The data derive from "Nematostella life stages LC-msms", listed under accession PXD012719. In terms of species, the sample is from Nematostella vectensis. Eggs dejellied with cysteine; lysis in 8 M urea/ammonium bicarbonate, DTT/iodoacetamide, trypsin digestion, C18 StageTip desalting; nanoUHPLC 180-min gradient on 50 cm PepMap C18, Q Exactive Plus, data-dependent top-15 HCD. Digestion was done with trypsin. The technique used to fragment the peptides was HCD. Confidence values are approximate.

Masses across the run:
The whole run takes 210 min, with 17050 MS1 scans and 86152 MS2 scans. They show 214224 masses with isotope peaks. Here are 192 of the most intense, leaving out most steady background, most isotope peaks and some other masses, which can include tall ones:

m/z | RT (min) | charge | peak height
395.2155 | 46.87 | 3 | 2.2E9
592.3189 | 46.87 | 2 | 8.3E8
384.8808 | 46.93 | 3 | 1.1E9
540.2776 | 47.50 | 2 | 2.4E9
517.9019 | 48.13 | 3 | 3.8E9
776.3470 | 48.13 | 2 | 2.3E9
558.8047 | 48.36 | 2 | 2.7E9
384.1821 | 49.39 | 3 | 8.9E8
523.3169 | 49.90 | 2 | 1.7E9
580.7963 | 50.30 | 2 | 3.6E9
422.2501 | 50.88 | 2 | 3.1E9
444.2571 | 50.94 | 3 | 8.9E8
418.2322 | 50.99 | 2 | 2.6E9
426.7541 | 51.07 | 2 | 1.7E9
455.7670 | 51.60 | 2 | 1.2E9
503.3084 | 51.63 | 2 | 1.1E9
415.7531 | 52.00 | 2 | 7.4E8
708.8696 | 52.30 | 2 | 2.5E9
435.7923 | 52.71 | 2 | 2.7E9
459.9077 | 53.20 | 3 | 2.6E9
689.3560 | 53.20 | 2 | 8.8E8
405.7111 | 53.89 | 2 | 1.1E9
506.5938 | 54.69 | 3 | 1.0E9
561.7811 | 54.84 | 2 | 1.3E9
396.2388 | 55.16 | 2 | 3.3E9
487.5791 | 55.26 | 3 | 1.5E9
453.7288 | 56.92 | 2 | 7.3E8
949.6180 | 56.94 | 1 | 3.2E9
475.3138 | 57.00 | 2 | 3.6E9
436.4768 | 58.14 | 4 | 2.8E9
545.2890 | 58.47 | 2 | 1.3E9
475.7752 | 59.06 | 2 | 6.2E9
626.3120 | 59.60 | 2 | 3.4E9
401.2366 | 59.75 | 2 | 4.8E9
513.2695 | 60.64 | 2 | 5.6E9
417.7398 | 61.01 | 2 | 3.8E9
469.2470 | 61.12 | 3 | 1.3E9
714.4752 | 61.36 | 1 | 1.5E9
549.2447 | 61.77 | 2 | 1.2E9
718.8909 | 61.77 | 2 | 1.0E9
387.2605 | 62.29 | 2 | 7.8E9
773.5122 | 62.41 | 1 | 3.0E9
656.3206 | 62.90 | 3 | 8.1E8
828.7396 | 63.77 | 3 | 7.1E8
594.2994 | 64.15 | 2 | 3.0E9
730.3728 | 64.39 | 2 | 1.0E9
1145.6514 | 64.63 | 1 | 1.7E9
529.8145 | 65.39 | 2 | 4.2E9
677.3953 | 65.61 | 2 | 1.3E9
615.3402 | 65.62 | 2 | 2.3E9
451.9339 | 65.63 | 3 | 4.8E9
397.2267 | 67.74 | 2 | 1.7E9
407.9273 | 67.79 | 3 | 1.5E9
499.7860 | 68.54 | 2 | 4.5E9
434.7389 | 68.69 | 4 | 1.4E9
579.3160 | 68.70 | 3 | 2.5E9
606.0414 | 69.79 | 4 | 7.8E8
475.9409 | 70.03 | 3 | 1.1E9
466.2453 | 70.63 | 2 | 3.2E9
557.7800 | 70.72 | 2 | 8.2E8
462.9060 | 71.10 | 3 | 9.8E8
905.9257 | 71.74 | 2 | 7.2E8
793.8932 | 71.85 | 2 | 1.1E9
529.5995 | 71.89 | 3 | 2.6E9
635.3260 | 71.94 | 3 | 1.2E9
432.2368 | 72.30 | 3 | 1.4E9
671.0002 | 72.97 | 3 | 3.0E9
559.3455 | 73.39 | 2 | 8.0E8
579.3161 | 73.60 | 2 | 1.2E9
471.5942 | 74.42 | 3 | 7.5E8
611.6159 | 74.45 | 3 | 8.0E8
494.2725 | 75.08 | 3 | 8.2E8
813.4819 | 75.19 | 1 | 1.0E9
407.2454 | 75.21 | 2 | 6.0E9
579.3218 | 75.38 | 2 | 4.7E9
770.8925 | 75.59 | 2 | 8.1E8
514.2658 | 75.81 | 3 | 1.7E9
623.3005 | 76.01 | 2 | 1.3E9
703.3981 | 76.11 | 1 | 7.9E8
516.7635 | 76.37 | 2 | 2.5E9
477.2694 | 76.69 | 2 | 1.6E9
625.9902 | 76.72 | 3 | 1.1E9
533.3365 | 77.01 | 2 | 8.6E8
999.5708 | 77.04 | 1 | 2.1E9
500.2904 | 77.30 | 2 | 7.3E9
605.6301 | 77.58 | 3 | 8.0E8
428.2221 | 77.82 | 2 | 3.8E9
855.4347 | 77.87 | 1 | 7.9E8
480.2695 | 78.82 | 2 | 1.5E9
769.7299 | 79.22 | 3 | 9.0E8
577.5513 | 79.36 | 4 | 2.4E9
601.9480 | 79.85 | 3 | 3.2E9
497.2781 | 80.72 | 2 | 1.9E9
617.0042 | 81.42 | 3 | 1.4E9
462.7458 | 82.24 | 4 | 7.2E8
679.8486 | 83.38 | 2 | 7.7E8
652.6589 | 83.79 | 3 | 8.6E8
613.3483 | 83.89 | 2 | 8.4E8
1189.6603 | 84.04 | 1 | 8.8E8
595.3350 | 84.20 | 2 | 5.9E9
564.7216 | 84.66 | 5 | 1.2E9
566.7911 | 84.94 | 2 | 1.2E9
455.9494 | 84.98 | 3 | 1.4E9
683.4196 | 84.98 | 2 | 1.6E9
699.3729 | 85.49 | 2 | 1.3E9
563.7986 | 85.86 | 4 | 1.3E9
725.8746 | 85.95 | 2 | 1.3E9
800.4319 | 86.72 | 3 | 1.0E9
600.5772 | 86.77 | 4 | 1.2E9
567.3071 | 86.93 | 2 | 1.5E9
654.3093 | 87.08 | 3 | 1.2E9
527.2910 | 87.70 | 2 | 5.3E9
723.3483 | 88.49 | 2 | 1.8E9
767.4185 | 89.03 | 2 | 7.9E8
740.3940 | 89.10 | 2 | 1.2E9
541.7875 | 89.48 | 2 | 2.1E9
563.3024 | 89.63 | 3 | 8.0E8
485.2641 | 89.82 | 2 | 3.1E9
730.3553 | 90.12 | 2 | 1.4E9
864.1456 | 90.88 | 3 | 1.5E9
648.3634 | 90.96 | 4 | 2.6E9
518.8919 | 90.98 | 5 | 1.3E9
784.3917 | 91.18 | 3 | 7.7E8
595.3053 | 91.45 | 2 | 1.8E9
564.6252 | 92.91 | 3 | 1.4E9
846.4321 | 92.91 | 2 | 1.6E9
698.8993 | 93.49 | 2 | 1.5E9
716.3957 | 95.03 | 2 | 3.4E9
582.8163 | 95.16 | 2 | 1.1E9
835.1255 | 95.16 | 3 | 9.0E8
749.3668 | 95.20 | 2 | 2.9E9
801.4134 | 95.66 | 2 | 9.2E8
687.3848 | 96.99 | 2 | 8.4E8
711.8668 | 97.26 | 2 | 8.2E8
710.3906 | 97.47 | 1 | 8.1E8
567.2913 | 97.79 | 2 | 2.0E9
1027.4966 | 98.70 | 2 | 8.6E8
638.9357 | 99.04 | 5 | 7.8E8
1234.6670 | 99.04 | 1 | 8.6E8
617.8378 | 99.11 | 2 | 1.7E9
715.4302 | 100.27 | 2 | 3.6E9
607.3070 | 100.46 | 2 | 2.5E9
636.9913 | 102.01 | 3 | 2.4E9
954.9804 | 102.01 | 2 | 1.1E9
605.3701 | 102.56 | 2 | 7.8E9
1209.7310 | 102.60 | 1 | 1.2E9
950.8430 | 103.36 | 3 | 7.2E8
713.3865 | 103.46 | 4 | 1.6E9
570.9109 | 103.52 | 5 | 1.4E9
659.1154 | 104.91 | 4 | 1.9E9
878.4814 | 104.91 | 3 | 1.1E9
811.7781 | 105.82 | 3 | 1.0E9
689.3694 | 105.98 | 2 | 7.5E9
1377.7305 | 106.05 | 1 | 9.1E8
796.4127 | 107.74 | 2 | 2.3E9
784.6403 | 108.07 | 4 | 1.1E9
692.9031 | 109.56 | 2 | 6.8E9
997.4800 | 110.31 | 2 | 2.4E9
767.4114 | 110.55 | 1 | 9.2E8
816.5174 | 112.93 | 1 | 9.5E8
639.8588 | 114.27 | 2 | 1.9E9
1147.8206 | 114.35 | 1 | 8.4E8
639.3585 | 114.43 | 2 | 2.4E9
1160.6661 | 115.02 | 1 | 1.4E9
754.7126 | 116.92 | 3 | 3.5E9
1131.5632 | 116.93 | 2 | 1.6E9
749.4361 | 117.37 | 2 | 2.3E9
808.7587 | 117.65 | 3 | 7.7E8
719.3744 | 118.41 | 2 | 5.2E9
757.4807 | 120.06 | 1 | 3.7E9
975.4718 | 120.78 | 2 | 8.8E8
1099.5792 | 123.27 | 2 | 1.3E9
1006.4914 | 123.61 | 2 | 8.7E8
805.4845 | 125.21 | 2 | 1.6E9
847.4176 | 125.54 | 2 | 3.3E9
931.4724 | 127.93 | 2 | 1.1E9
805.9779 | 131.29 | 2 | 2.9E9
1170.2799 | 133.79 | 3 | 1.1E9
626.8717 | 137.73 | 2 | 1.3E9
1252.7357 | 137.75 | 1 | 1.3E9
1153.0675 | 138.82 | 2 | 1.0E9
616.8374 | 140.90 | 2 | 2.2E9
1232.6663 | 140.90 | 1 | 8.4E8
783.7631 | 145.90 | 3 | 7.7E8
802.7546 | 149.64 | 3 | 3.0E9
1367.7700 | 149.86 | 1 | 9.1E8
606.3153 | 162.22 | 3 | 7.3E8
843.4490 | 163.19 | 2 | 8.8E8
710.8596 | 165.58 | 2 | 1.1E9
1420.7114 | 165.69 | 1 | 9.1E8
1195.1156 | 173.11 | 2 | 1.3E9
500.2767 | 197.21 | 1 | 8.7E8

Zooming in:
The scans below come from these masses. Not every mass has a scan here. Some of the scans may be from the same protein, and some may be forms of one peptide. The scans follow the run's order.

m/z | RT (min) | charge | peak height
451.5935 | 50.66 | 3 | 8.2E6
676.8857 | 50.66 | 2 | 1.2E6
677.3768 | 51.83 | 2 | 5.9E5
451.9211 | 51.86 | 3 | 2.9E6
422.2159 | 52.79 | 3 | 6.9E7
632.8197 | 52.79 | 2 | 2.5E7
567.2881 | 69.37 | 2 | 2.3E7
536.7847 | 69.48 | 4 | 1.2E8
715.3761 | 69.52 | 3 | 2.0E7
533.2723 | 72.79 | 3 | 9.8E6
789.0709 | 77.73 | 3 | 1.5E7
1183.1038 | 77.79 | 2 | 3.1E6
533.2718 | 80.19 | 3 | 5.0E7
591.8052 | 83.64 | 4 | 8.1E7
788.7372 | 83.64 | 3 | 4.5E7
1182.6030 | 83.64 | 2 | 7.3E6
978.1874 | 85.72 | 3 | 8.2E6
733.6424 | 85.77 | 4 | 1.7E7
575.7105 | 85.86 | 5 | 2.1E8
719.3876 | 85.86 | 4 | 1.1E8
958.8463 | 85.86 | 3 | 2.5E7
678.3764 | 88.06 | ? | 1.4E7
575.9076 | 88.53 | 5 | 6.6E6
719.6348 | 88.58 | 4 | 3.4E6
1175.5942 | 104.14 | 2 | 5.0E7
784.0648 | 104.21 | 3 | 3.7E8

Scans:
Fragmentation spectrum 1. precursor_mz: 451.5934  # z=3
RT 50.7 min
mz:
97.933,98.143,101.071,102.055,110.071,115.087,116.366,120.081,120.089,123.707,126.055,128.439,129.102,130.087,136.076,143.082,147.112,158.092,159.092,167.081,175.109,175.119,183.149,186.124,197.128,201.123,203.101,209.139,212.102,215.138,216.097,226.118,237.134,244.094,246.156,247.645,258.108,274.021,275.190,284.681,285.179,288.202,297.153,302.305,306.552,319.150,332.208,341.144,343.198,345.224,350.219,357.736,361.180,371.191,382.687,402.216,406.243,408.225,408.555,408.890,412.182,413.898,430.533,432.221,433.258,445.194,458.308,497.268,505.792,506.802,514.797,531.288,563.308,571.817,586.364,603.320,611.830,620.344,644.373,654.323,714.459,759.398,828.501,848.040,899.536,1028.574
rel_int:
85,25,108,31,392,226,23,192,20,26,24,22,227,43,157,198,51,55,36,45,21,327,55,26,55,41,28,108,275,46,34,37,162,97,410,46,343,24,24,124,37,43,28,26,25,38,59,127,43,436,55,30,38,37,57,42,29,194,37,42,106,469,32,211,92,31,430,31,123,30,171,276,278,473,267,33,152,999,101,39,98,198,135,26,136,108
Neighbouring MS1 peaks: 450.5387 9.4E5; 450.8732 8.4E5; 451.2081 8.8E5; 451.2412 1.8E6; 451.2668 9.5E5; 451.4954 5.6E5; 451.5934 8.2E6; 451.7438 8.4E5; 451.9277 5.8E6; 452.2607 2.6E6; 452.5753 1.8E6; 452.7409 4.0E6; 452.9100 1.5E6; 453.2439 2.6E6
Top candidate: IPNEANKQIGLR [confident]
Source protein: Vitellogenin (NEMVEDRAFT_v1g205229, A7S177)
Peak annotations: y11++ (620.344) | y10++ (571.817) | y11+++ (413.898) | y3+ (345.224) | y4+ (458.308) | y1+ (175.119) | y10-NH3++ (563.308) | int. PN (212.102) | y5+ (586.364) | y9++ (514.797) | y11-NH3++ (611.830) | y8+ (899.536) | y7+ (828.501) | int. PNE (341.144) | y9-H2O++ (505.792) | imm(Q) (101.071) | y9+ (1028.574) | int. PNEA (412.182) | y6+ (714.459) | int. NE (244.094) | y1-NH3+ (158.092) | a2+ (183.149) | y2+ (288.202) | int. PNEANK (654.323) | y5-NH3++ (285.179) | int. NE-CO (216.097) | imm(E) (102.055) | y6++ (357.736) | y7-NH3++ (406.243)

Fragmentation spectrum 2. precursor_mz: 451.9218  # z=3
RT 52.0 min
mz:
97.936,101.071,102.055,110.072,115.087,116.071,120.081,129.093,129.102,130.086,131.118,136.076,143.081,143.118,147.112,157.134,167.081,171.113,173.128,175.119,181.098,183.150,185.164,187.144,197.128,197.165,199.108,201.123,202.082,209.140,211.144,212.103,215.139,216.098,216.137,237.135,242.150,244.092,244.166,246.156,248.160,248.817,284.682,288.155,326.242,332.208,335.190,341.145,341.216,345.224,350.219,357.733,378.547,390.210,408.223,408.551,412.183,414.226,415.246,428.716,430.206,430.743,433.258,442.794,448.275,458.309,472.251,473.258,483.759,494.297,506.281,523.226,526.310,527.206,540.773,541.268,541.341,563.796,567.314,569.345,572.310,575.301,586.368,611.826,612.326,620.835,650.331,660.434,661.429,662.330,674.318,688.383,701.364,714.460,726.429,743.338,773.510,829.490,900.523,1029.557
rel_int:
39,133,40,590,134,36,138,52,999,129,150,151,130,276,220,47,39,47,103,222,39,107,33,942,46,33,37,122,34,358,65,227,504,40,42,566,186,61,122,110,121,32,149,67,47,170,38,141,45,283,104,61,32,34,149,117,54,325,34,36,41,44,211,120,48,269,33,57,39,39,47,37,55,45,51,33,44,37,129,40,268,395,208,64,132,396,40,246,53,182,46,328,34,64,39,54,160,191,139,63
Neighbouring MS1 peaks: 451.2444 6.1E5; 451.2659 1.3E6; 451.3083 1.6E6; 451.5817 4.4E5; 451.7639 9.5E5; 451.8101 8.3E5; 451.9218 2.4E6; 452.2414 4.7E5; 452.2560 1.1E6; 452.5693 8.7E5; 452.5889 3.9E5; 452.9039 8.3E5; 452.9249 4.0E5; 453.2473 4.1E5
Compared with scan 1, this peptide measures about 0.99 Da heavier. The peaks in common include that scan's y1+, y3+, y4+, y5+, y6+ and y6++. Shifted by that mass, divided by the ion's charge: scan 1's y7+ to 829.490, y8+ to 900.523, y9+ to 1029.557, y10++ to 572.310, y11++ to 620.835.
Top candidate: IPNEAN(deam)KQIGLR [confident]
Source protein: Vitellogenin (NEMVEDRAFT_v1g205229, A7S177)
Peak annotations: y11++ (620.835) | y11+++ (414.226) | y3+ (345.224) | y4+ (458.309) | y10++ (572.310) | y1+ (175.119) | y5+ (586.368) | y7+ (829.490) | y8+ (900.523) | imm(Q) (101.071) | y11-NH3++ (612.326) | a2+ (183.150) | b2+ (211.144) | y11-H2O++ (611.826) | y6+ (714.460) | y9+ (1029.557) | y6++ (357.733) | y9-H2O++ (506.281) | imm(E) (102.055) | y5-NH3+ (569.345) | y10-NH3++ (563.796) | y7++ (415.246)

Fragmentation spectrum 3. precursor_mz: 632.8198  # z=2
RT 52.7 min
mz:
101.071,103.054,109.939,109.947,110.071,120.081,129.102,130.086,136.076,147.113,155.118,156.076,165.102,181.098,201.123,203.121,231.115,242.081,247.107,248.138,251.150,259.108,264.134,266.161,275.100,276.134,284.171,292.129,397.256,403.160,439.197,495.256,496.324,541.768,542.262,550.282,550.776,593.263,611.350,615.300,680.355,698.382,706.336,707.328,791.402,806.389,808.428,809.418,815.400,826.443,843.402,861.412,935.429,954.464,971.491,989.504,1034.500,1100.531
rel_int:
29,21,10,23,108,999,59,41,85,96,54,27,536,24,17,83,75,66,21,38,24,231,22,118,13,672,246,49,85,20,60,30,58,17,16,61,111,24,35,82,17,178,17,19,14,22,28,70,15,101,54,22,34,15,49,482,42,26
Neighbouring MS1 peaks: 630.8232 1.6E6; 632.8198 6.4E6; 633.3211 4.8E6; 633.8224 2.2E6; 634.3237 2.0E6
Top candidate: FQYQSDVIHK [confident]
Source protein: Vitellogenin (NEMVEDRAFT_v1g205229, A7S177)
Peak annotations: imm(F) (120.081) | b2+ (276.134) | y8+ (989.504) | y2+ (284.171) | b2-NH3+ (259.108) | y6+ (698.382) | y2-H2O+ (266.161) | y9-NH3++ (550.776) | imm(H) (110.071) | y7+ (826.443) | y1+ (147.113) | y3+ (397.256) | imm(Y) (136.076) | y7-NH3+ (809.418) | y9-H2O++ (550.282) | b3+ (439.197) | y1-H2O+ (129.102) | y4+ (496.324) | int. QY (292.129) | y8-H2O+ (971.491) | y1-NH3+ (130.086) | a2+ (248.138) | y5+ (611.350) | y8++ (495.256) | imm(Q) (101.071) | y7-H2O+ (808.428) | int. IH (251.150) | int. QY-CO (264.134)

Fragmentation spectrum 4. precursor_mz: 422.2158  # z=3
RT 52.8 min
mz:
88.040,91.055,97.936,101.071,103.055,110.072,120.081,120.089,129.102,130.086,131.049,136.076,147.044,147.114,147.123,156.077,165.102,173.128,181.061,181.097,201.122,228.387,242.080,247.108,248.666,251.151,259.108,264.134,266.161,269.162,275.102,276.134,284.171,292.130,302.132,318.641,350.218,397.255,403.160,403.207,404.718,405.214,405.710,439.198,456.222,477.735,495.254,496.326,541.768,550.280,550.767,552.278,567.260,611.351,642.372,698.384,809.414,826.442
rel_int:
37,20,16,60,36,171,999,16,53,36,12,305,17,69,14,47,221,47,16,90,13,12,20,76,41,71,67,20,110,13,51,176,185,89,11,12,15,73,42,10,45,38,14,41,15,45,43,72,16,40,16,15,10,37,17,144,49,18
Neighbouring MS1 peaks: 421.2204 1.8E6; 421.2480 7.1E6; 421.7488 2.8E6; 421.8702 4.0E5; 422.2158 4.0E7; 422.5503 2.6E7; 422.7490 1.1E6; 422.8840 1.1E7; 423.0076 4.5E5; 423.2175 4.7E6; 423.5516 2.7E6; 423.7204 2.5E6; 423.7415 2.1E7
The same neutral mass as scan 3, in a different charge state and at about the same time. The peaks in common include scan 3's y1+, y2+, y3+, y4+, y5+, y6+, y7+ and y8++.
Top candidate: FQYQSDVIHK [confident]
Source protein: Vitellogenin (NEMVEDRAFT_v1g205229, A7S177)
Peak annotations: imm(F) (120.081) | imm(Y) (136.076) | y2+ (284.171) | b2+ (276.134) | imm(H) (110.072) | y6+ (698.384) | y2-H2O+ (266.161) | int. QY (292.130) | y3+ (397.255) | y4+ (496.326) | int. IH (251.151) | y1+ (147.114) | b2-NH3+ (259.108) | imm(Q) (101.071) | y1-H2O+ (129.102) | y7-NH3+ (809.414) | y7-H2O++ (404.718) | y8++ (495.254) | b3+ (439.198) | y4++ (248.666) | y9-H2O++ (550.280) | y7-NH3++ (405.214) | imm(D) (88.040) | y5+ (611.351) | y1-NH3+ (130.086) | int. QY-CO (264.134) | y7+ (826.442) | b9-H2O++ (550.767) | int. VIH (350.218) | int. SDV (302.132) | b4+ (567.260)

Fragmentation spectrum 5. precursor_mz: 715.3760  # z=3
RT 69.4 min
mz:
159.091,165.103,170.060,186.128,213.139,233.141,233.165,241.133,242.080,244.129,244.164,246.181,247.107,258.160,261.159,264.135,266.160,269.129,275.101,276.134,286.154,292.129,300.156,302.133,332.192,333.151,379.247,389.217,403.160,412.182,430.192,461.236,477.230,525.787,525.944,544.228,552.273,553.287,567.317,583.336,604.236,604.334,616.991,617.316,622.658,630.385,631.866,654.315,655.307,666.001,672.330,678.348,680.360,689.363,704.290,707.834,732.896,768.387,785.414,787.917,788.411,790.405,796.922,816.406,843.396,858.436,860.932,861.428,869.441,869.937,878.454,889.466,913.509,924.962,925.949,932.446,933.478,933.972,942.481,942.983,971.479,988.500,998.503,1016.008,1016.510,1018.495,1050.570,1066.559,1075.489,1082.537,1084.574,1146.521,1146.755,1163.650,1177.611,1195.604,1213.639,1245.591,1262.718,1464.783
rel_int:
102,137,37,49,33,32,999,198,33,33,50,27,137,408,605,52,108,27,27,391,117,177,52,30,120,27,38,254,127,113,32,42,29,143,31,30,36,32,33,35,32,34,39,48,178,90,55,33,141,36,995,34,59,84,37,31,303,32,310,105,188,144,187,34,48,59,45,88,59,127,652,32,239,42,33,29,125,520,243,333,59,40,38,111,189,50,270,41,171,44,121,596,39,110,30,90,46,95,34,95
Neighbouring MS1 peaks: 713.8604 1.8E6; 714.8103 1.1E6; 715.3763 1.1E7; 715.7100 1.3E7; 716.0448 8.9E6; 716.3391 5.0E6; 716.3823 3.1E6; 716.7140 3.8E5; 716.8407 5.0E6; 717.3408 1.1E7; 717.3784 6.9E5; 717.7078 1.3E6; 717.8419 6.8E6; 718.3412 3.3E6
Top candidate: IFQYQSDVIHKIPNEANK [confident]
Source protein: Vitellogenin (NEMVEDRAFT_v1g205229, A7S177)
Peak annotations: a2+ (233.165) | y6+ (672.330) | y15++ (878.454) | b2+ (261.159) | b16-NH3++ (933.972) | int. FQ (276.134) | b16++ isotope (942.983) | y7+ (785.414) | y13++ (732.896) | y9+ (1050.570) | b3+ (389.217) | b16++ (942.481) | y8+ (913.509) | y17++ isotope (1016.510) | y14-NH3++ (788.411) | y14++ (796.922) | int. QY (292.129) | y9++ (525.787) | y6-NH3+ (655.307) | y15-NH3++ (869.937) | b16-H2O++ (933.478) | y3+ (332.192) | int. PNEA (412.182) | y17++ (1016.008) | y10+ (1163.650) | int. HK (266.160) | y14-H2O++ (787.917) | y13+ (1464.783) | b11++ (680.360) | y15-H2O++ (869.441) | y11++ (631.866) | int. QY-CO (264.135) | y4+ (461.236) | int. IHK (379.247) | y11+ (1262.718) | y2-NH3+ (244.129) | y6-H2O+ (654.315) | y7-NH3+ (768.387) | int. QSDV (430.192) | int. SDV (302.133)

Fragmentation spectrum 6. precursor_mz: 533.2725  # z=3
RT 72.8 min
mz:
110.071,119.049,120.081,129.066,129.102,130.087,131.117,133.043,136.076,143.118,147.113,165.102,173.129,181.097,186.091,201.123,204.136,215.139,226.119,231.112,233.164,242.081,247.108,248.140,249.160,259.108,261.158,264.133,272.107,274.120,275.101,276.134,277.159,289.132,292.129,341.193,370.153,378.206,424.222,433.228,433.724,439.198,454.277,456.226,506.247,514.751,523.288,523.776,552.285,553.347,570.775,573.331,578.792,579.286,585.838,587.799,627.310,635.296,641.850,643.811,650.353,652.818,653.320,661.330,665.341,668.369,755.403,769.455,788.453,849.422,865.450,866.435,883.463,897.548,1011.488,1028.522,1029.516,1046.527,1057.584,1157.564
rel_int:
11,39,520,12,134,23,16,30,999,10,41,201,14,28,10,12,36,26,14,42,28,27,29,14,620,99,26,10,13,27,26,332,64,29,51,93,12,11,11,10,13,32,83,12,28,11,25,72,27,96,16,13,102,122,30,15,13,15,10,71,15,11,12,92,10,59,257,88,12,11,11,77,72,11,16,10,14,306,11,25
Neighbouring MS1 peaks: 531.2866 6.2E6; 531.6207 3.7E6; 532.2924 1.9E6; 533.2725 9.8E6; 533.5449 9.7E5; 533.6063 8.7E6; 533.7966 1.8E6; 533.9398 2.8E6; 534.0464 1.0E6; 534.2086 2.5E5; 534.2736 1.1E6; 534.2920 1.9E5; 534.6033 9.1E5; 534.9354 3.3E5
Top candidate: YIFQYQSDVIH(cam)K [likely]
Source protein: Vitellogenin (NEMVEDRAFT_v1g205229, A7S177), if the peptide is right
Peak annotations: imm(Y) (136.076) | a2+ (249.160) | imm(F) (120.081) | int. FQ (276.134) | y8+ (1046.527) | y6+ (755.403) | y1-H2O+ (129.102) | y9-NH3++ (579.286) | y9-H2O++ (578.792) | y4+ (553.347) | y2+ (341.193) | y10++ (661.330) | y3+ (454.277) | y7-NH3+ (866.435) | y7+ (883.463) | b2+ (277.159) | y5+ (668.369) | int. QY (292.129) | y1+ (147.113) | int. FQY (439.198) | int. IF-CO (233.164) | b4+ (552.285) | int. IF (261.158) | y9-NH3+ (1157.564) | y1-NH3+ (130.087) | y9++ (587.799) | int. FQ-CO (248.140) | y7-NH3++ (433.724) | y10-NH3++ isotope (653.320) | y7-H2O+ (865.450) | y6++ (378.206) | y10-NH3++ (652.818) | imm(H) (110.071) | b3+ (424.222) | int. QY-CO (264.133) | y7-H2O++ (433.228) | y8-H2O+ (1028.522)

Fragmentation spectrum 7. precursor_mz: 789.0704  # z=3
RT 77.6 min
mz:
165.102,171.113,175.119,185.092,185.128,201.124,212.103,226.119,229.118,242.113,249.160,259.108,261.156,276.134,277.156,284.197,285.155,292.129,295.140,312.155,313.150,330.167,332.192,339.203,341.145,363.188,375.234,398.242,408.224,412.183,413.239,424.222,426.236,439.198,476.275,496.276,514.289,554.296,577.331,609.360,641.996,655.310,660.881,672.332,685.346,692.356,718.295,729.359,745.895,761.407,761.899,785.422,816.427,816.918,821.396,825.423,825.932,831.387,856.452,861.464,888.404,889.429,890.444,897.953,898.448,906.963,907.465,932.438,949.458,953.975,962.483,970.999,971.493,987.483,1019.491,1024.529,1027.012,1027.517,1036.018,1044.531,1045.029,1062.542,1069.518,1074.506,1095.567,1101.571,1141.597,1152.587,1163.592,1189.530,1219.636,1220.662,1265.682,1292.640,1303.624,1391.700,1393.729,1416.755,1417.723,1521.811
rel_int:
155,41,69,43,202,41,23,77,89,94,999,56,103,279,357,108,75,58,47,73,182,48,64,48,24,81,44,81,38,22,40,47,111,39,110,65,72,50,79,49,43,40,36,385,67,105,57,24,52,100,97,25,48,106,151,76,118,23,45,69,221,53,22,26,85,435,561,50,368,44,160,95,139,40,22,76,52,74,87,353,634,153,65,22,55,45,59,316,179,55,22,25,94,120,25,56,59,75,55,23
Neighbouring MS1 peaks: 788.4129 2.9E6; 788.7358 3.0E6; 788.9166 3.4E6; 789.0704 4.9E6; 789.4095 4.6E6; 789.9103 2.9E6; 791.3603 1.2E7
Top candidate: YIFQYQSDVIHK(cm)IPNEANK [unlikely]
Source protein: Vitellogenin (NEMVEDRAFT_v1g205229, A7S177), if the peptide is right
Peak annotations: a2+ (249.160) | y17++ (1045.029) | y15++ (907.465) | y6+ (672.332) | b2+ (277.156) | y16-H2O++ (962.483) | y16++ (971.493) | y14++ (825.932) | y14-H2O++ (816.918) | y2+ (261.156) | y13++ (761.899) | y17-H2O++ (1036.018) | y15-H2O++ (898.448) | y3+ (332.192) | b3+ (424.222) | y18++ (1101.571) | y6-NH3+ (655.310) | int. FQY (439.198) | y11++ (660.881) | y7+ (785.422) | int. PNE (341.145) | int. PNEA (412.183)

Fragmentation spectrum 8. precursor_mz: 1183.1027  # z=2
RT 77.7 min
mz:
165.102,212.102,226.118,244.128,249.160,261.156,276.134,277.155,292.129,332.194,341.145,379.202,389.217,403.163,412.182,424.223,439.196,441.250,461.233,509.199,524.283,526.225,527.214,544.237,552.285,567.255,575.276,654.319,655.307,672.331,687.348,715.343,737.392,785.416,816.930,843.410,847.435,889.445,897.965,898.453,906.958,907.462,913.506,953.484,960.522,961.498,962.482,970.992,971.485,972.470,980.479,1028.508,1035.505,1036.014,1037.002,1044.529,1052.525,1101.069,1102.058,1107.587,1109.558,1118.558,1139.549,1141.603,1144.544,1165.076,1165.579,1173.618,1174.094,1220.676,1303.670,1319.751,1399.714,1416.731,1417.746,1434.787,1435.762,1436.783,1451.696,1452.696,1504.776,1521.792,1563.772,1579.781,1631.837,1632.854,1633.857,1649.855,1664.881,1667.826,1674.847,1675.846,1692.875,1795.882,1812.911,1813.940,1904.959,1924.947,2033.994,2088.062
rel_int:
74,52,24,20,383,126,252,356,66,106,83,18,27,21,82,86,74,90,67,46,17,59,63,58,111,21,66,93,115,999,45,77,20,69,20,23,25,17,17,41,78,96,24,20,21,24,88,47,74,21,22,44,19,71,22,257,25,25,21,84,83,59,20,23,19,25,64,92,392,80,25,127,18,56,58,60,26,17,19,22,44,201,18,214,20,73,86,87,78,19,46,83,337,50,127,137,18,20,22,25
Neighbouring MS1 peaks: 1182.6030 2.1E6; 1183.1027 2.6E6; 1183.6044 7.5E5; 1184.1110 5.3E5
Top candidate: unknown

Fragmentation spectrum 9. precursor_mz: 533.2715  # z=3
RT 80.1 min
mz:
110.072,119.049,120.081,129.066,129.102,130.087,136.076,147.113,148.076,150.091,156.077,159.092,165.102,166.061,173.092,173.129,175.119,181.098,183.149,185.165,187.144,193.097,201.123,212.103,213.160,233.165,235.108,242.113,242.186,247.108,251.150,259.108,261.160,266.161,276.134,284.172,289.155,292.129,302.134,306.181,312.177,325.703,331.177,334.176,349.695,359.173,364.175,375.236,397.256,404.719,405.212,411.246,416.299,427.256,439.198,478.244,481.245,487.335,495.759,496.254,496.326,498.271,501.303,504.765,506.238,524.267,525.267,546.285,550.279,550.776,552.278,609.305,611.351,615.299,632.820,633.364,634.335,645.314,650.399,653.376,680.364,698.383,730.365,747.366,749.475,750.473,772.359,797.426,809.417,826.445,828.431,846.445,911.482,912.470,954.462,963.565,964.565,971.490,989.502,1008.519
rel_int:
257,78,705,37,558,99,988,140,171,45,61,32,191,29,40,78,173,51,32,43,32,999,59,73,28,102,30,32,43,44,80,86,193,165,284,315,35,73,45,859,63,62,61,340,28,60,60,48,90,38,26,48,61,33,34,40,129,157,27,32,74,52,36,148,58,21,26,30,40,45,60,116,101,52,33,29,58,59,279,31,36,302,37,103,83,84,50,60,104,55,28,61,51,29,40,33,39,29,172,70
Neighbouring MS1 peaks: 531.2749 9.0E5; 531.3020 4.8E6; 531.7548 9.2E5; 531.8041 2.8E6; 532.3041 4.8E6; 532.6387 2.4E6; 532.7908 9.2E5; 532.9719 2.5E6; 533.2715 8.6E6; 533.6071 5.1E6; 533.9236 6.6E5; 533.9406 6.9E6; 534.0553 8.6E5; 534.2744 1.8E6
Against scan 4, this peptide measures about 333.17 Da heavier. Shared peaks include scan 4's y1+, y2+, y3+, y4+, y5+, y6+ and y7+. Shifted by that mass: scan 4's b2+ to 609.305 (b4+ here), b3+ to 772.359 (b5+ here).
Top candidate: (cam)-YIFQYQSDVIHK [likely]
Source protein: Vitellogenin (NEMVEDRAFT_v1g205229, A7S177), if the peptide is right
Peak annotations: a1+ (193.097) | imm(Y) (136.076) | y5++ (306.181) | imm(F) (120.081) | y1-H2O+ (129.102) | b2+ (334.176) | y2+ (284.172) | y6+ (698.383) | int. FQ (276.134) | imm(H) (110.072) | int. IF (261.160) | y8+ (989.502) | y2-H2O+ (266.161) | y1+ (147.113) | b3+ (481.245) | b4+ (609.305) | y7-NH3+ (809.417) | int. IF-CO (233.165) | y5+ (611.351) | y1-NH3+ (130.087) | y3+ (397.256) | int. IH (251.150) | y4+ (496.326) | int. QY (292.129) | int. IFQY (552.278) | y7+ (826.445) | b5+ (772.359) | y9-NH3++ (550.776) | int. SDV (302.134) | int. VI-CO (185.165) | y9-H2O++ (550.279) | y7-H2O++ (404.719) | int. FQY (439.198) | y10++ (632.820) | y8-H2O+ (971.490) | int. VI (213.160) | y6++ (349.695) | y7-NH3++ (405.212)

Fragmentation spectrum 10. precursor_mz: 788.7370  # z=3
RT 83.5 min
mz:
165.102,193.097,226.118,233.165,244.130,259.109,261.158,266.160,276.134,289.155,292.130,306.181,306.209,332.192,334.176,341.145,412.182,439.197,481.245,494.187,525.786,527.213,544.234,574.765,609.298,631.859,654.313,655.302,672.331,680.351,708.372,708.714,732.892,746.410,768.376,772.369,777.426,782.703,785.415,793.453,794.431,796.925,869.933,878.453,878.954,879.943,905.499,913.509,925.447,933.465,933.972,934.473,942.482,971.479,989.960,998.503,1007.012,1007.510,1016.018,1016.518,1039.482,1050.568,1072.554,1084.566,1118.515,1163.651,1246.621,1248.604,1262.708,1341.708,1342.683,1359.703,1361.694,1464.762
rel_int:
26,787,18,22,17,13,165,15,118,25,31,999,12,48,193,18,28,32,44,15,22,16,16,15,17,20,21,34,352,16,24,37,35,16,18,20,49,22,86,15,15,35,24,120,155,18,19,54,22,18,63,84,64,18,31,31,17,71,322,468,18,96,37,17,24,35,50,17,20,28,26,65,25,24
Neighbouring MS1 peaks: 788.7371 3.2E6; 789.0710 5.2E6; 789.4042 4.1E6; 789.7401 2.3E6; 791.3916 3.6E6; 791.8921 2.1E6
Compared with scan 5, the neutral mass is about 220.08 Da heavier. The peaks in common include that scan's y10+, y11+, y11++, y13+, y13++, y14++, y15++ and y17++. Moved by the same mass: scan 5's b2+ to 481.245 (b3+ here), b3+ to 609.298 (b4+ here).
Top candidate: (cam)-YIFQYQSDVIHKIPNEANK [probable]
Source protein: Vitellogenin (NEMVEDRAFT_v1g205229, A7S177)
Peak annotations: a2+ (306.181) | a1+ (193.097) | y17++ isotope (1016.518) | y6+ (672.331) | y17++ (1016.018) | b2+ (334.176) | y2+ (261.158) | y15++ isotope (878.954) | y15++ (878.453) | int. FQ (276.134) | y9+ (1050.568) | y7+ (785.415) | y16-NH3++ isotope (934.473) | y17-NH3++ (1007.510) | y16++ (942.482) | y16-NH3++ (933.972) | y8+ (913.509) | y3+ (332.192) | b3+ (481.245) | y18++ (1072.554) | y10+ (1163.651) | y14++ (796.925) | y13++ (732.892) | y6-NH3+ (655.302) | int. FQY (439.197) | int. QY (292.130) | int. PNEA (412.182) | y13+ (1464.762) | y15-NH3++ (869.933) | y9++ (525.786) | y6-H2O+ (654.313) | y11+ (1262.708) | b5+ (772.369) | y11++ (631.859) | int. PNE (341.145) | y2-NH3+ (244.130) | b4+ (609.298) | y17-H2O++ (1007.012) | int. HK (266.160) | int. YQSD (494.187)

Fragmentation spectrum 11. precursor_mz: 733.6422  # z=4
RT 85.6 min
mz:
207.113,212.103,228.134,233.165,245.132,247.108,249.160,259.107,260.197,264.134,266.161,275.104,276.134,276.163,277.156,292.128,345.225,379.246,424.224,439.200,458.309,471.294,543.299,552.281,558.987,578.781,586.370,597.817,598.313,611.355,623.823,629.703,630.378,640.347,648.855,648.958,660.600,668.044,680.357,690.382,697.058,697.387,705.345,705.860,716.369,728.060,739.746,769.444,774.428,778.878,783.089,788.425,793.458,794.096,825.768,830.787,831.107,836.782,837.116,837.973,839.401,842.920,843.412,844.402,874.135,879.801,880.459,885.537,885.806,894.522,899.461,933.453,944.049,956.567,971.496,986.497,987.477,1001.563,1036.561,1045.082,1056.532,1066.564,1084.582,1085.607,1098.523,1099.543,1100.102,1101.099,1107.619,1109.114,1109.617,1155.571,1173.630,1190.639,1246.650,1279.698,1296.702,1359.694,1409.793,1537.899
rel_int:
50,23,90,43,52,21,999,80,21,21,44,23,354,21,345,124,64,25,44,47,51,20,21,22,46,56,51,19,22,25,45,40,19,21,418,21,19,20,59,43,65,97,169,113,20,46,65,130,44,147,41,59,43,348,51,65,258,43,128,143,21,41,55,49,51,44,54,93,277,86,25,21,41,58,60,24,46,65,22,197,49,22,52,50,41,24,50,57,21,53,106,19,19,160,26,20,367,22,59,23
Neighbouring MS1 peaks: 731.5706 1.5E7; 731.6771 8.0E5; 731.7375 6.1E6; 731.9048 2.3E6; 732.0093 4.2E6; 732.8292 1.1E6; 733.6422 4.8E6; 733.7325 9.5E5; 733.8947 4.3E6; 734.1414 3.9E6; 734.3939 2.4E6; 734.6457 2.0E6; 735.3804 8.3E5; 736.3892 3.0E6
Against scan 1, this peptide measures about 1578.78 Da heavier. Shared peaks include scan 1's y3+, y4+ and y5+.
Top candidate: YIFQYQSDVIHKIPNEANK(cam)QIGLR [likely]
Source protein: Vitellogenin (NEMVEDRAFT_v1g205229, A7S177), if the peptide is right
Peak annotations: a2+ (249.160) | y11++ (648.855) | y11+ (1296.702) | int. FQ (276.134) | y20+++ (794.096) | b2+ (277.156) | y22+++ (885.806) | y18++ (1045.082) | y20++ (1190.639) | y14++ (837.973) | y13++ (769.444) | int. QY (292.128) | y19++ isotope (1109.617) | y18+++ isotope (697.387) | y7+ (885.537) | y15++ (894.522) | y17++ (1001.563) | y19+++ (739.746) | y18+++ (697.058) | y3+ (345.225) | y12+ (1409.793) | y8+ (956.567) | b6+ (843.412) | y19++ (1109.114) | y5+ (586.370) | y4+ (458.309) | y9+ (1085.607) | y19-H2O++ (1100.102) | int. FQY (439.200) | y14+++ (558.987) | b3+ (424.224) | int. HK (266.161) | y21+++ (836.782) | y16++ (944.049) | y16+++ (629.703) | int. IHK (379.246) | y13+ (1537.899) | int. PN (212.103) | b4+ (552.281) | y18-NH3++ (1036.561) | int. QY-CO (264.134) | y11-NH3++ (640.347) | y17+++ (668.044)

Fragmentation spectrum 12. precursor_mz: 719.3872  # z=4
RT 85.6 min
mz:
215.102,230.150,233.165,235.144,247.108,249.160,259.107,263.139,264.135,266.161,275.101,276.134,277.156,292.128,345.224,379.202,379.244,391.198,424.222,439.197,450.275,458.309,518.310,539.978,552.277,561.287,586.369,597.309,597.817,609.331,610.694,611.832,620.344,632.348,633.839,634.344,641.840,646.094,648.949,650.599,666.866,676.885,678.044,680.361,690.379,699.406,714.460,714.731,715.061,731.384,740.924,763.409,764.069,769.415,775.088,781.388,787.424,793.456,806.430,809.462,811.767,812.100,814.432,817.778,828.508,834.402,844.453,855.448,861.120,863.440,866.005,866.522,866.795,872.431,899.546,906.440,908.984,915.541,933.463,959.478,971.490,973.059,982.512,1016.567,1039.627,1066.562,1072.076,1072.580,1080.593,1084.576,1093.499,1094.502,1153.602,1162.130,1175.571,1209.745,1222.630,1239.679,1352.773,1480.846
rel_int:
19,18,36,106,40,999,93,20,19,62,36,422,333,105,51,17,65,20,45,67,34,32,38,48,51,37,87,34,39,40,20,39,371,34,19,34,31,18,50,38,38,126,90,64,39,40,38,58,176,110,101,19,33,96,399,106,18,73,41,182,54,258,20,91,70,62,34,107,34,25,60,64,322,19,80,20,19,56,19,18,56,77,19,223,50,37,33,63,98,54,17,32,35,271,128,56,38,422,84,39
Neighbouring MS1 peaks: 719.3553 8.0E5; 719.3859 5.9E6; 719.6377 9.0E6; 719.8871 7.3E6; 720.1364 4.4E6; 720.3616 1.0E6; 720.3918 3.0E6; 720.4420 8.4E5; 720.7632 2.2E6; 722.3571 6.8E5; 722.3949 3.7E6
Relative to scan 1, this peptide measures about 1521.76 Da heavier. Recurring here: scan 1's y3+, y4+, y5+, y6+, y7+, y8+ and y11++.
Top candidate: YIFQYQSDVIHKIPNEANKQIGLR [confident]
Source protein: Vitellogenin (NEMVEDRAFT_v1g205229, A7S177)
Peak annotations: a2+ (249.160) | int. FQ (276.134) | y11+ (1239.679) | y20+++ (775.088) | y11++ (620.344) | b2+ (277.156) | y22+++ (866.795) | y20++ (1162.130) | y18++ (1016.567) | y14++ (809.462) | y12++ (676.885) | int. QY (292.128) | y13++ (740.924) | y19++ (1080.593) | y21+++ (817.778) | y18+++ (678.044) | y5+ (586.369) | y12+ (1352.773) | y8+ (899.546) | y17++ (973.059) | y7+ (828.508) | int. FQY (439.197) | int. IHK (379.244) | y19-NH3++ isotope (1072.580) | int. HK (266.161) | y15++ (866.005) | y16++ (915.541) | y3+ (345.224) | b4+ (552.277) | y14+++ (539.978) | b3+ (424.222) | y13+ (1480.846) | y11-NH3++ (611.832) | y6+ (714.460) | y20-NH3++ (1153.602) | y8++ (450.275) | y19-NH3++ (1072.076) | y4+ (458.309) | y16+++ (610.694) | int. DV (215.102) | int. QY-CO (264.135)

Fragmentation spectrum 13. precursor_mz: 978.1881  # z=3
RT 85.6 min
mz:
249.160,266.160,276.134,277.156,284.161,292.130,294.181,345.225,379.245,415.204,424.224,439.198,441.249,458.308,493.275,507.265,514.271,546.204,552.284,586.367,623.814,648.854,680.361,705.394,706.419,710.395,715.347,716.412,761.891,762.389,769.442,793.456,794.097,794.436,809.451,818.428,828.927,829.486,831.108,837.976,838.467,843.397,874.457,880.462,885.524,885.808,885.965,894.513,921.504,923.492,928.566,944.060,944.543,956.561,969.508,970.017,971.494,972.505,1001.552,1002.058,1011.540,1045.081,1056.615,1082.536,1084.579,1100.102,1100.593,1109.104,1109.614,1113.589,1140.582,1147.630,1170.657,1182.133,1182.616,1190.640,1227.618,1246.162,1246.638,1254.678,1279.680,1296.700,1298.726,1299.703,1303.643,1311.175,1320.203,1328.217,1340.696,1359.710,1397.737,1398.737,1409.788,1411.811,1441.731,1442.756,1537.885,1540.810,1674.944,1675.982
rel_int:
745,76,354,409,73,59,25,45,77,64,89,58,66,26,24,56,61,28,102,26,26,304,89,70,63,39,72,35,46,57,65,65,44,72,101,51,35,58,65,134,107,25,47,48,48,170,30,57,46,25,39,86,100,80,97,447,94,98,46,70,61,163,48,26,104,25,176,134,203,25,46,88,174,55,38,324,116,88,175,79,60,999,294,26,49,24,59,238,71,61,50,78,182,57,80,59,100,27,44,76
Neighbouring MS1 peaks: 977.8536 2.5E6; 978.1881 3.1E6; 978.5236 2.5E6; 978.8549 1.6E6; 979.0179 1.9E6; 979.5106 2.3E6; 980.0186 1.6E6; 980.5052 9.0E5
Top candidate: YIFQYQSDVIHKIPNEANK(cm)QIGLR [unlikely]
Source protein: Vitellogenin (NEMVEDRAFT_v1g205229, A7S177), if the peptide is right
Peak annotations: a2+ (249.160) | b2+ (277.156) | y19++ (1109.614) | y19-H2O++ (1100.593) | y21-NH3++ (1246.638) | y14++ (838.467) | b4+ (552.284) | y16++ (944.543) | precursor-NH3+++ (972.505) | b3+ (424.224) | y21-H2O++ (1246.162) | int. IHK (379.245) | b5+ (715.347) | y17++ (1002.058) | y11-H2O+ (1279.680) | int. FQY (439.198) | b12++ isotope (762.389) | y20-H2O++ (1182.133) | b13++ (818.428) | b12++ (761.891) | y3+ (345.225) | y10-H2O+ (1182.616) | y4+ (458.308) | y5+ (586.367) | b6+ (843.397)

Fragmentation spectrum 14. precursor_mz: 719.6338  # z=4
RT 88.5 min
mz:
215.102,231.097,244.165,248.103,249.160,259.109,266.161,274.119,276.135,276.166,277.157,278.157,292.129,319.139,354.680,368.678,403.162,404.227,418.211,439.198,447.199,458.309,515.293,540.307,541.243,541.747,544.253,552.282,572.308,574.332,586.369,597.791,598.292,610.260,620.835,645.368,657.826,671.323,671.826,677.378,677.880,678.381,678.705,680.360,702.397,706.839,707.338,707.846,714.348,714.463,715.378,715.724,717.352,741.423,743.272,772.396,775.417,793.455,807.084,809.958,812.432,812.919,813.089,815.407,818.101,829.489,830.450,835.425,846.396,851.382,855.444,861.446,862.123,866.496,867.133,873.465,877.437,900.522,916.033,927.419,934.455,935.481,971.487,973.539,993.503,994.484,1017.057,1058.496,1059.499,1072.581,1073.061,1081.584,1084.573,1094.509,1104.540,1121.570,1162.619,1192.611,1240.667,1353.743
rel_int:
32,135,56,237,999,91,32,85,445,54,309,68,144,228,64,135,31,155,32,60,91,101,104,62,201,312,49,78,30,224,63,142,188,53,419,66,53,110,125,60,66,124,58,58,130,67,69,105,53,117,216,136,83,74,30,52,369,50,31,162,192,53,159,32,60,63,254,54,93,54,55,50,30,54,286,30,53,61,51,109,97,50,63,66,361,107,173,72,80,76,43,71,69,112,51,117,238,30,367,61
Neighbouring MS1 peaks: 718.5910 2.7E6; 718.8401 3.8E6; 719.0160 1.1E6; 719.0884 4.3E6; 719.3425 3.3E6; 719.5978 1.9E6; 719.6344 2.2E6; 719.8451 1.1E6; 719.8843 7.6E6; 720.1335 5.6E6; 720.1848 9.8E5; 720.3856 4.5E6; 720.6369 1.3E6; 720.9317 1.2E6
Relative to scan 12, the neutral mass is about 0.99 Da heavier. Shared peaks include that scan's b2+, b4+, y4+, y5+ and y6+. Shifted by that mass, divided by the ion's charge: scan 12's y7+ to 829.489, y8+ to 900.522, y11+ to 1240.667, y11++ to 620.835, y12+ to 1353.743.
Top candidate: YIFQYQSDVIHKIPNEAN(deam)KQIGLR [confident]
Source protein: Vitellogenin (NEMVEDRAFT_v1g205229, A7S177)
Peak annotations: a2+ (249.160) | int. FQ (276.135) | y11++ (620.835) | y20+++ (775.417) | y11+ (1240.667) | b2+ (277.157) | y22+++ (867.133) | y20++ (1162.619) | precursor-NH3++++ (715.378) | y18++ (1017.057) | y14++ (809.958) | int. QY (292.129) | y18+++ (678.381) | y6+ (714.463) | y9++ (515.293) | y4+ (458.309) | b4+ (552.282) | y19-NH3++ (1072.581) | y13++ (741.423) | y17++ (973.539) | y12++ isotope (677.880) | y7+ (829.489) | y5+ (586.369) | y14+++ (540.307) | y12+ (1353.743) | y8+ (900.522) | int. FQY (439.198) | y21+++ (818.101) | y12++ (677.378) | y15++ (866.496) | y16++ (916.033) | int. HK (266.161) | int. DV (215.102) | y10++ (572.308)

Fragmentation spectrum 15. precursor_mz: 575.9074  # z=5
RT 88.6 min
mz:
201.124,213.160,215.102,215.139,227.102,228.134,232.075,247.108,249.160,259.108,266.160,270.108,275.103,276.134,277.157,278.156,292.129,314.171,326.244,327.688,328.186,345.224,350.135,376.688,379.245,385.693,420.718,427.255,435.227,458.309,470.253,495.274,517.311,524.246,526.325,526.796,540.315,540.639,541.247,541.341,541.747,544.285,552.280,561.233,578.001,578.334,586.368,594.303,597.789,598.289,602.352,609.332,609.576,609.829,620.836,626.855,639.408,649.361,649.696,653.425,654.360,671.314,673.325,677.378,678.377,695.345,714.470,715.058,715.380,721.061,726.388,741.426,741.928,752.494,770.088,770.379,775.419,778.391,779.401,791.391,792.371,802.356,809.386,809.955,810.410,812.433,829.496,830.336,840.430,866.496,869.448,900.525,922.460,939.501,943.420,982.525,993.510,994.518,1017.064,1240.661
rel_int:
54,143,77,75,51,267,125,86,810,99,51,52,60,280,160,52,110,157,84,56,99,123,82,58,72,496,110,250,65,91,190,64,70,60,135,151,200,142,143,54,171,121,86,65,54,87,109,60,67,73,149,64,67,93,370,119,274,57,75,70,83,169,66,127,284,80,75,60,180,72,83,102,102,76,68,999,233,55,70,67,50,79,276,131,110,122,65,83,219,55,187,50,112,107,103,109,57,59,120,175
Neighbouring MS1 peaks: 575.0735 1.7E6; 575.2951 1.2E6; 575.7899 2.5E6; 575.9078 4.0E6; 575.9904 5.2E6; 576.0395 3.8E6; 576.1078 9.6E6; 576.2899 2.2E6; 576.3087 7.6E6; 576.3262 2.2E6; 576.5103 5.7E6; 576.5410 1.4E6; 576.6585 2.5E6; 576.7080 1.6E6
The same neutral mass as scan 14, at another charge and at about the same time. Recurring here: scan 14's y11++, y12++, y13++, y14++, y15++, y18++, y18+++ and y20+++.
Top candidate: YIFQYQSDVIHKIPNEAN(deam)KQIGLR [confident]
Source protein: Vitellogenin (NEMVEDRAFT_v1g205229, A7S177)
Peak annotations: a2+ (249.160) | y11++ (620.836) | y18+++ (678.377) | y20+++ (775.419) | y11+ (1240.661) | b2+ (277.157) | y14++ (809.955) | y12++ (677.378) | y3+ (345.224) | y18++ (1017.064) | y5+ (586.368) | y13++ isotope (741.928) | y13++ (741.426) | int. DVI (328.186) | y4+ (458.309) | y15+++ isotope (578.334) | b4+ (552.280) | y6+ (714.470) | y17+++ isotope (649.696) | int. IHK (379.245) | y19+++ (721.061) | y7+ (829.496) | y17+++ (649.361) | y15++ (866.496) | y15+++ (578.001) | y8+ (900.525)

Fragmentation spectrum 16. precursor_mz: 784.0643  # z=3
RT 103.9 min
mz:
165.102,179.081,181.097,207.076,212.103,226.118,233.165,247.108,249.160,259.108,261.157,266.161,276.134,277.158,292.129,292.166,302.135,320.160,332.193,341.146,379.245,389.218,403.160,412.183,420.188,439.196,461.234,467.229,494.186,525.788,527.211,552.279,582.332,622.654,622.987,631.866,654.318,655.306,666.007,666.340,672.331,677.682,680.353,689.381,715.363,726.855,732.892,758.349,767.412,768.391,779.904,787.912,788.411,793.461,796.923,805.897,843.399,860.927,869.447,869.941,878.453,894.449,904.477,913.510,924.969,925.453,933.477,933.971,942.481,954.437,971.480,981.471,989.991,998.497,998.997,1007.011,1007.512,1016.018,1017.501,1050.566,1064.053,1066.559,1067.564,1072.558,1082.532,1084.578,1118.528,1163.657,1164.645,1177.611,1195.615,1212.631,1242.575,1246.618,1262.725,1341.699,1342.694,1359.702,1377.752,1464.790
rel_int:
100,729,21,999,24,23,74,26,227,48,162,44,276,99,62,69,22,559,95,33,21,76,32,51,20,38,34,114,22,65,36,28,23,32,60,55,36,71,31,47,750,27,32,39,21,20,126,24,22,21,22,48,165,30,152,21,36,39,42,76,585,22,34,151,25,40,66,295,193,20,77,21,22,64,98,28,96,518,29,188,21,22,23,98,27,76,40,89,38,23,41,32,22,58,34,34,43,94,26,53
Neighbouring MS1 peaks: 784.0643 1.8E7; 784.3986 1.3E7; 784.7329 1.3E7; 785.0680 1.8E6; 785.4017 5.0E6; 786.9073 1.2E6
Compared with scan 10, the neutral mass is about 14.02 Da lighter. The peaks in common include that scan's y11++, y13+, y13++, y14++, y15++, y16++, y17++ and y18++. Moved by the same mass: scan 10's b2+ to 320.160, b3+ to 467.229, b5+ to 758.349.
Top candidate: (carb)-YIFQYQSDVIHKIPNEANK [probable]
Source protein: Vitellogenin (NEMVEDRAFT_v1g205229, A7S177)
Peak annotations: b1+ (207.076) | y6+ (672.331) | a1+ (179.081) | y15++ (878.453) | b2+ (320.160) | y17++ (1016.018) | y16-NH3++ (933.971) | int. FQ (276.134) | y16++ (942.481) | y9+ (1050.566) | y14-NH3++ (788.411) | y2+ (261.157) | y14++ (796.923) | y8+ (913.510) | y13++ (732.892) | b3+ (467.229) | y18++ (1072.558) | y17-NH3++ (1007.512) | y3+ (332.193) | y10+ (1163.657) | y15-NH3++ (869.941) | int. IFQ (389.218) | y6-NH3+ (655.306) | a2+ (292.166) | y16-H2O++ (933.477) | y9++ (525.788) | int. QY (292.129) | y11++ (631.866) | y13+ (1464.790) | int. PNEA (412.183) | y14-H2O++ (787.912) | int. HK (266.161) | y15-H2O++ (869.447) | y12++ (689.381) | int. FQY (439.196) | y6-H2O+ (654.318) | y11+ (1262.725) | y4+ (461.234) | int. PNE (341.146) | y17-H2O++ (1007.011) | int. IFQY (552.279) | y17+++ (677.682) | y12+ (1377.752) | int. PN (212.103) | b5+ (758.349) | y10++ (582.332) | int. SDV (302.135) | int. YQSD (494.186) | y7-H2O+ (767.412) | y7-NH3+ (768.391) | y18-NH3++ (1064.053) | int. IHK (379.245) | int. QYQ (420.188)

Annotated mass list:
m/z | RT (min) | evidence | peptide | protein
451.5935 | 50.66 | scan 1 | IPNEANKQIGLR | Vitellogenin (A7S177)
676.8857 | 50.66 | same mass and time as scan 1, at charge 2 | IPNEANKQIGLR | Vitellogenin (A7S177)
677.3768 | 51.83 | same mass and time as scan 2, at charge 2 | IPNEAN(deam)KQIGLR | Vitellogenin (A7S177)
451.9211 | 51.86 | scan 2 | IPNEAN(deam)KQIGLR | Vitellogenin (A7S177)
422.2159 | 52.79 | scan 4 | FQYQSDVIHK | Vitellogenin (A7S177)
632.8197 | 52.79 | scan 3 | FQYQSDVIHK | Vitellogenin (A7S177)
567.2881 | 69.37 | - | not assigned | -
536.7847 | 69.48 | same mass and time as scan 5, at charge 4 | IFQYQSDVIHKIPNEANK | Vitellogenin (A7S177)
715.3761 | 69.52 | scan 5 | IFQYQSDVIHKIPNEANK | Vitellogenin (A7S177)
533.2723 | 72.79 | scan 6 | YIFQYQSDVIH(cam)K (uncertain) | Vitellogenin (A7S177), if the peptide is right
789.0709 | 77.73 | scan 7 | YIFQYQSDVIHK(cm)IPNEANK (only a guess) | Vitellogenin (A7S177), if the peptide is right
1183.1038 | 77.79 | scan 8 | not assigned | -
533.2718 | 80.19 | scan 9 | (cam)-YIFQYQSDVIHK (uncertain) | Vitellogenin (A7S177), if the peptide is right
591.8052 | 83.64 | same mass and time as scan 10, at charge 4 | (cam)-YIFQYQSDVIHKIPNEANK | Vitellogenin (A7S177)
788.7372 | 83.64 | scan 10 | (cam)-YIFQYQSDVIHKIPNEANK | Vitellogenin (A7S177)
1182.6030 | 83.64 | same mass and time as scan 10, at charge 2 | (cam)-YIFQYQSDVIHKIPNEANK | Vitellogenin (A7S177)
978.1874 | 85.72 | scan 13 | YIFQYQSDVIHKIPNEANK(cm)QIGLR (only a guess) | Vitellogenin (A7S177), if the peptide is right
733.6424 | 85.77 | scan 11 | YIFQYQSDVIHKIPNEANK(cam)QIGLR (uncertain) | Vitellogenin (A7S177), if the peptide is right
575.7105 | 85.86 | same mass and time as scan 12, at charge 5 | YIFQYQSDVIHKIPNEANKQIGLR | Vitellogenin (A7S177)
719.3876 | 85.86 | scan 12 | YIFQYQSDVIHKIPNEANKQIGLR | Vitellogenin (A7S177)
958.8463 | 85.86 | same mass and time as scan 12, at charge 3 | YIFQYQSDVIHKIPNEANKQIGLR | Vitellogenin (A7S177)
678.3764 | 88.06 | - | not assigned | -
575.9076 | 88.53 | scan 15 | YIFQYQSDVIHKIPNEAN(deam)KQIGLR | Vitellogenin (A7S177)
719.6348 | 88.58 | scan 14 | YIFQYQSDVIHKIPNEAN(deam)KQIGLR | Vitellogenin (A7S177)
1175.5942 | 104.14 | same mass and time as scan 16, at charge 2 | (carb)-YIFQYQSDVIHKIPNEANK | Vitellogenin (A7S177)
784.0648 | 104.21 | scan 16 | (carb)-YIFQYQSDVIHKIPNEANK | Vitellogenin (A7S177)

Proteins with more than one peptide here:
- Scans 1, 2, 3, 4, 5, 10, 12, 14, 15 and 16: 5 peptides of Vitellogenin (NEMVEDRAFT_v1g205229, A7S177). These scans cover residues 22-45 of its 1488 residues. Scans 6, 7, 9, 11 and 13 may belong here too.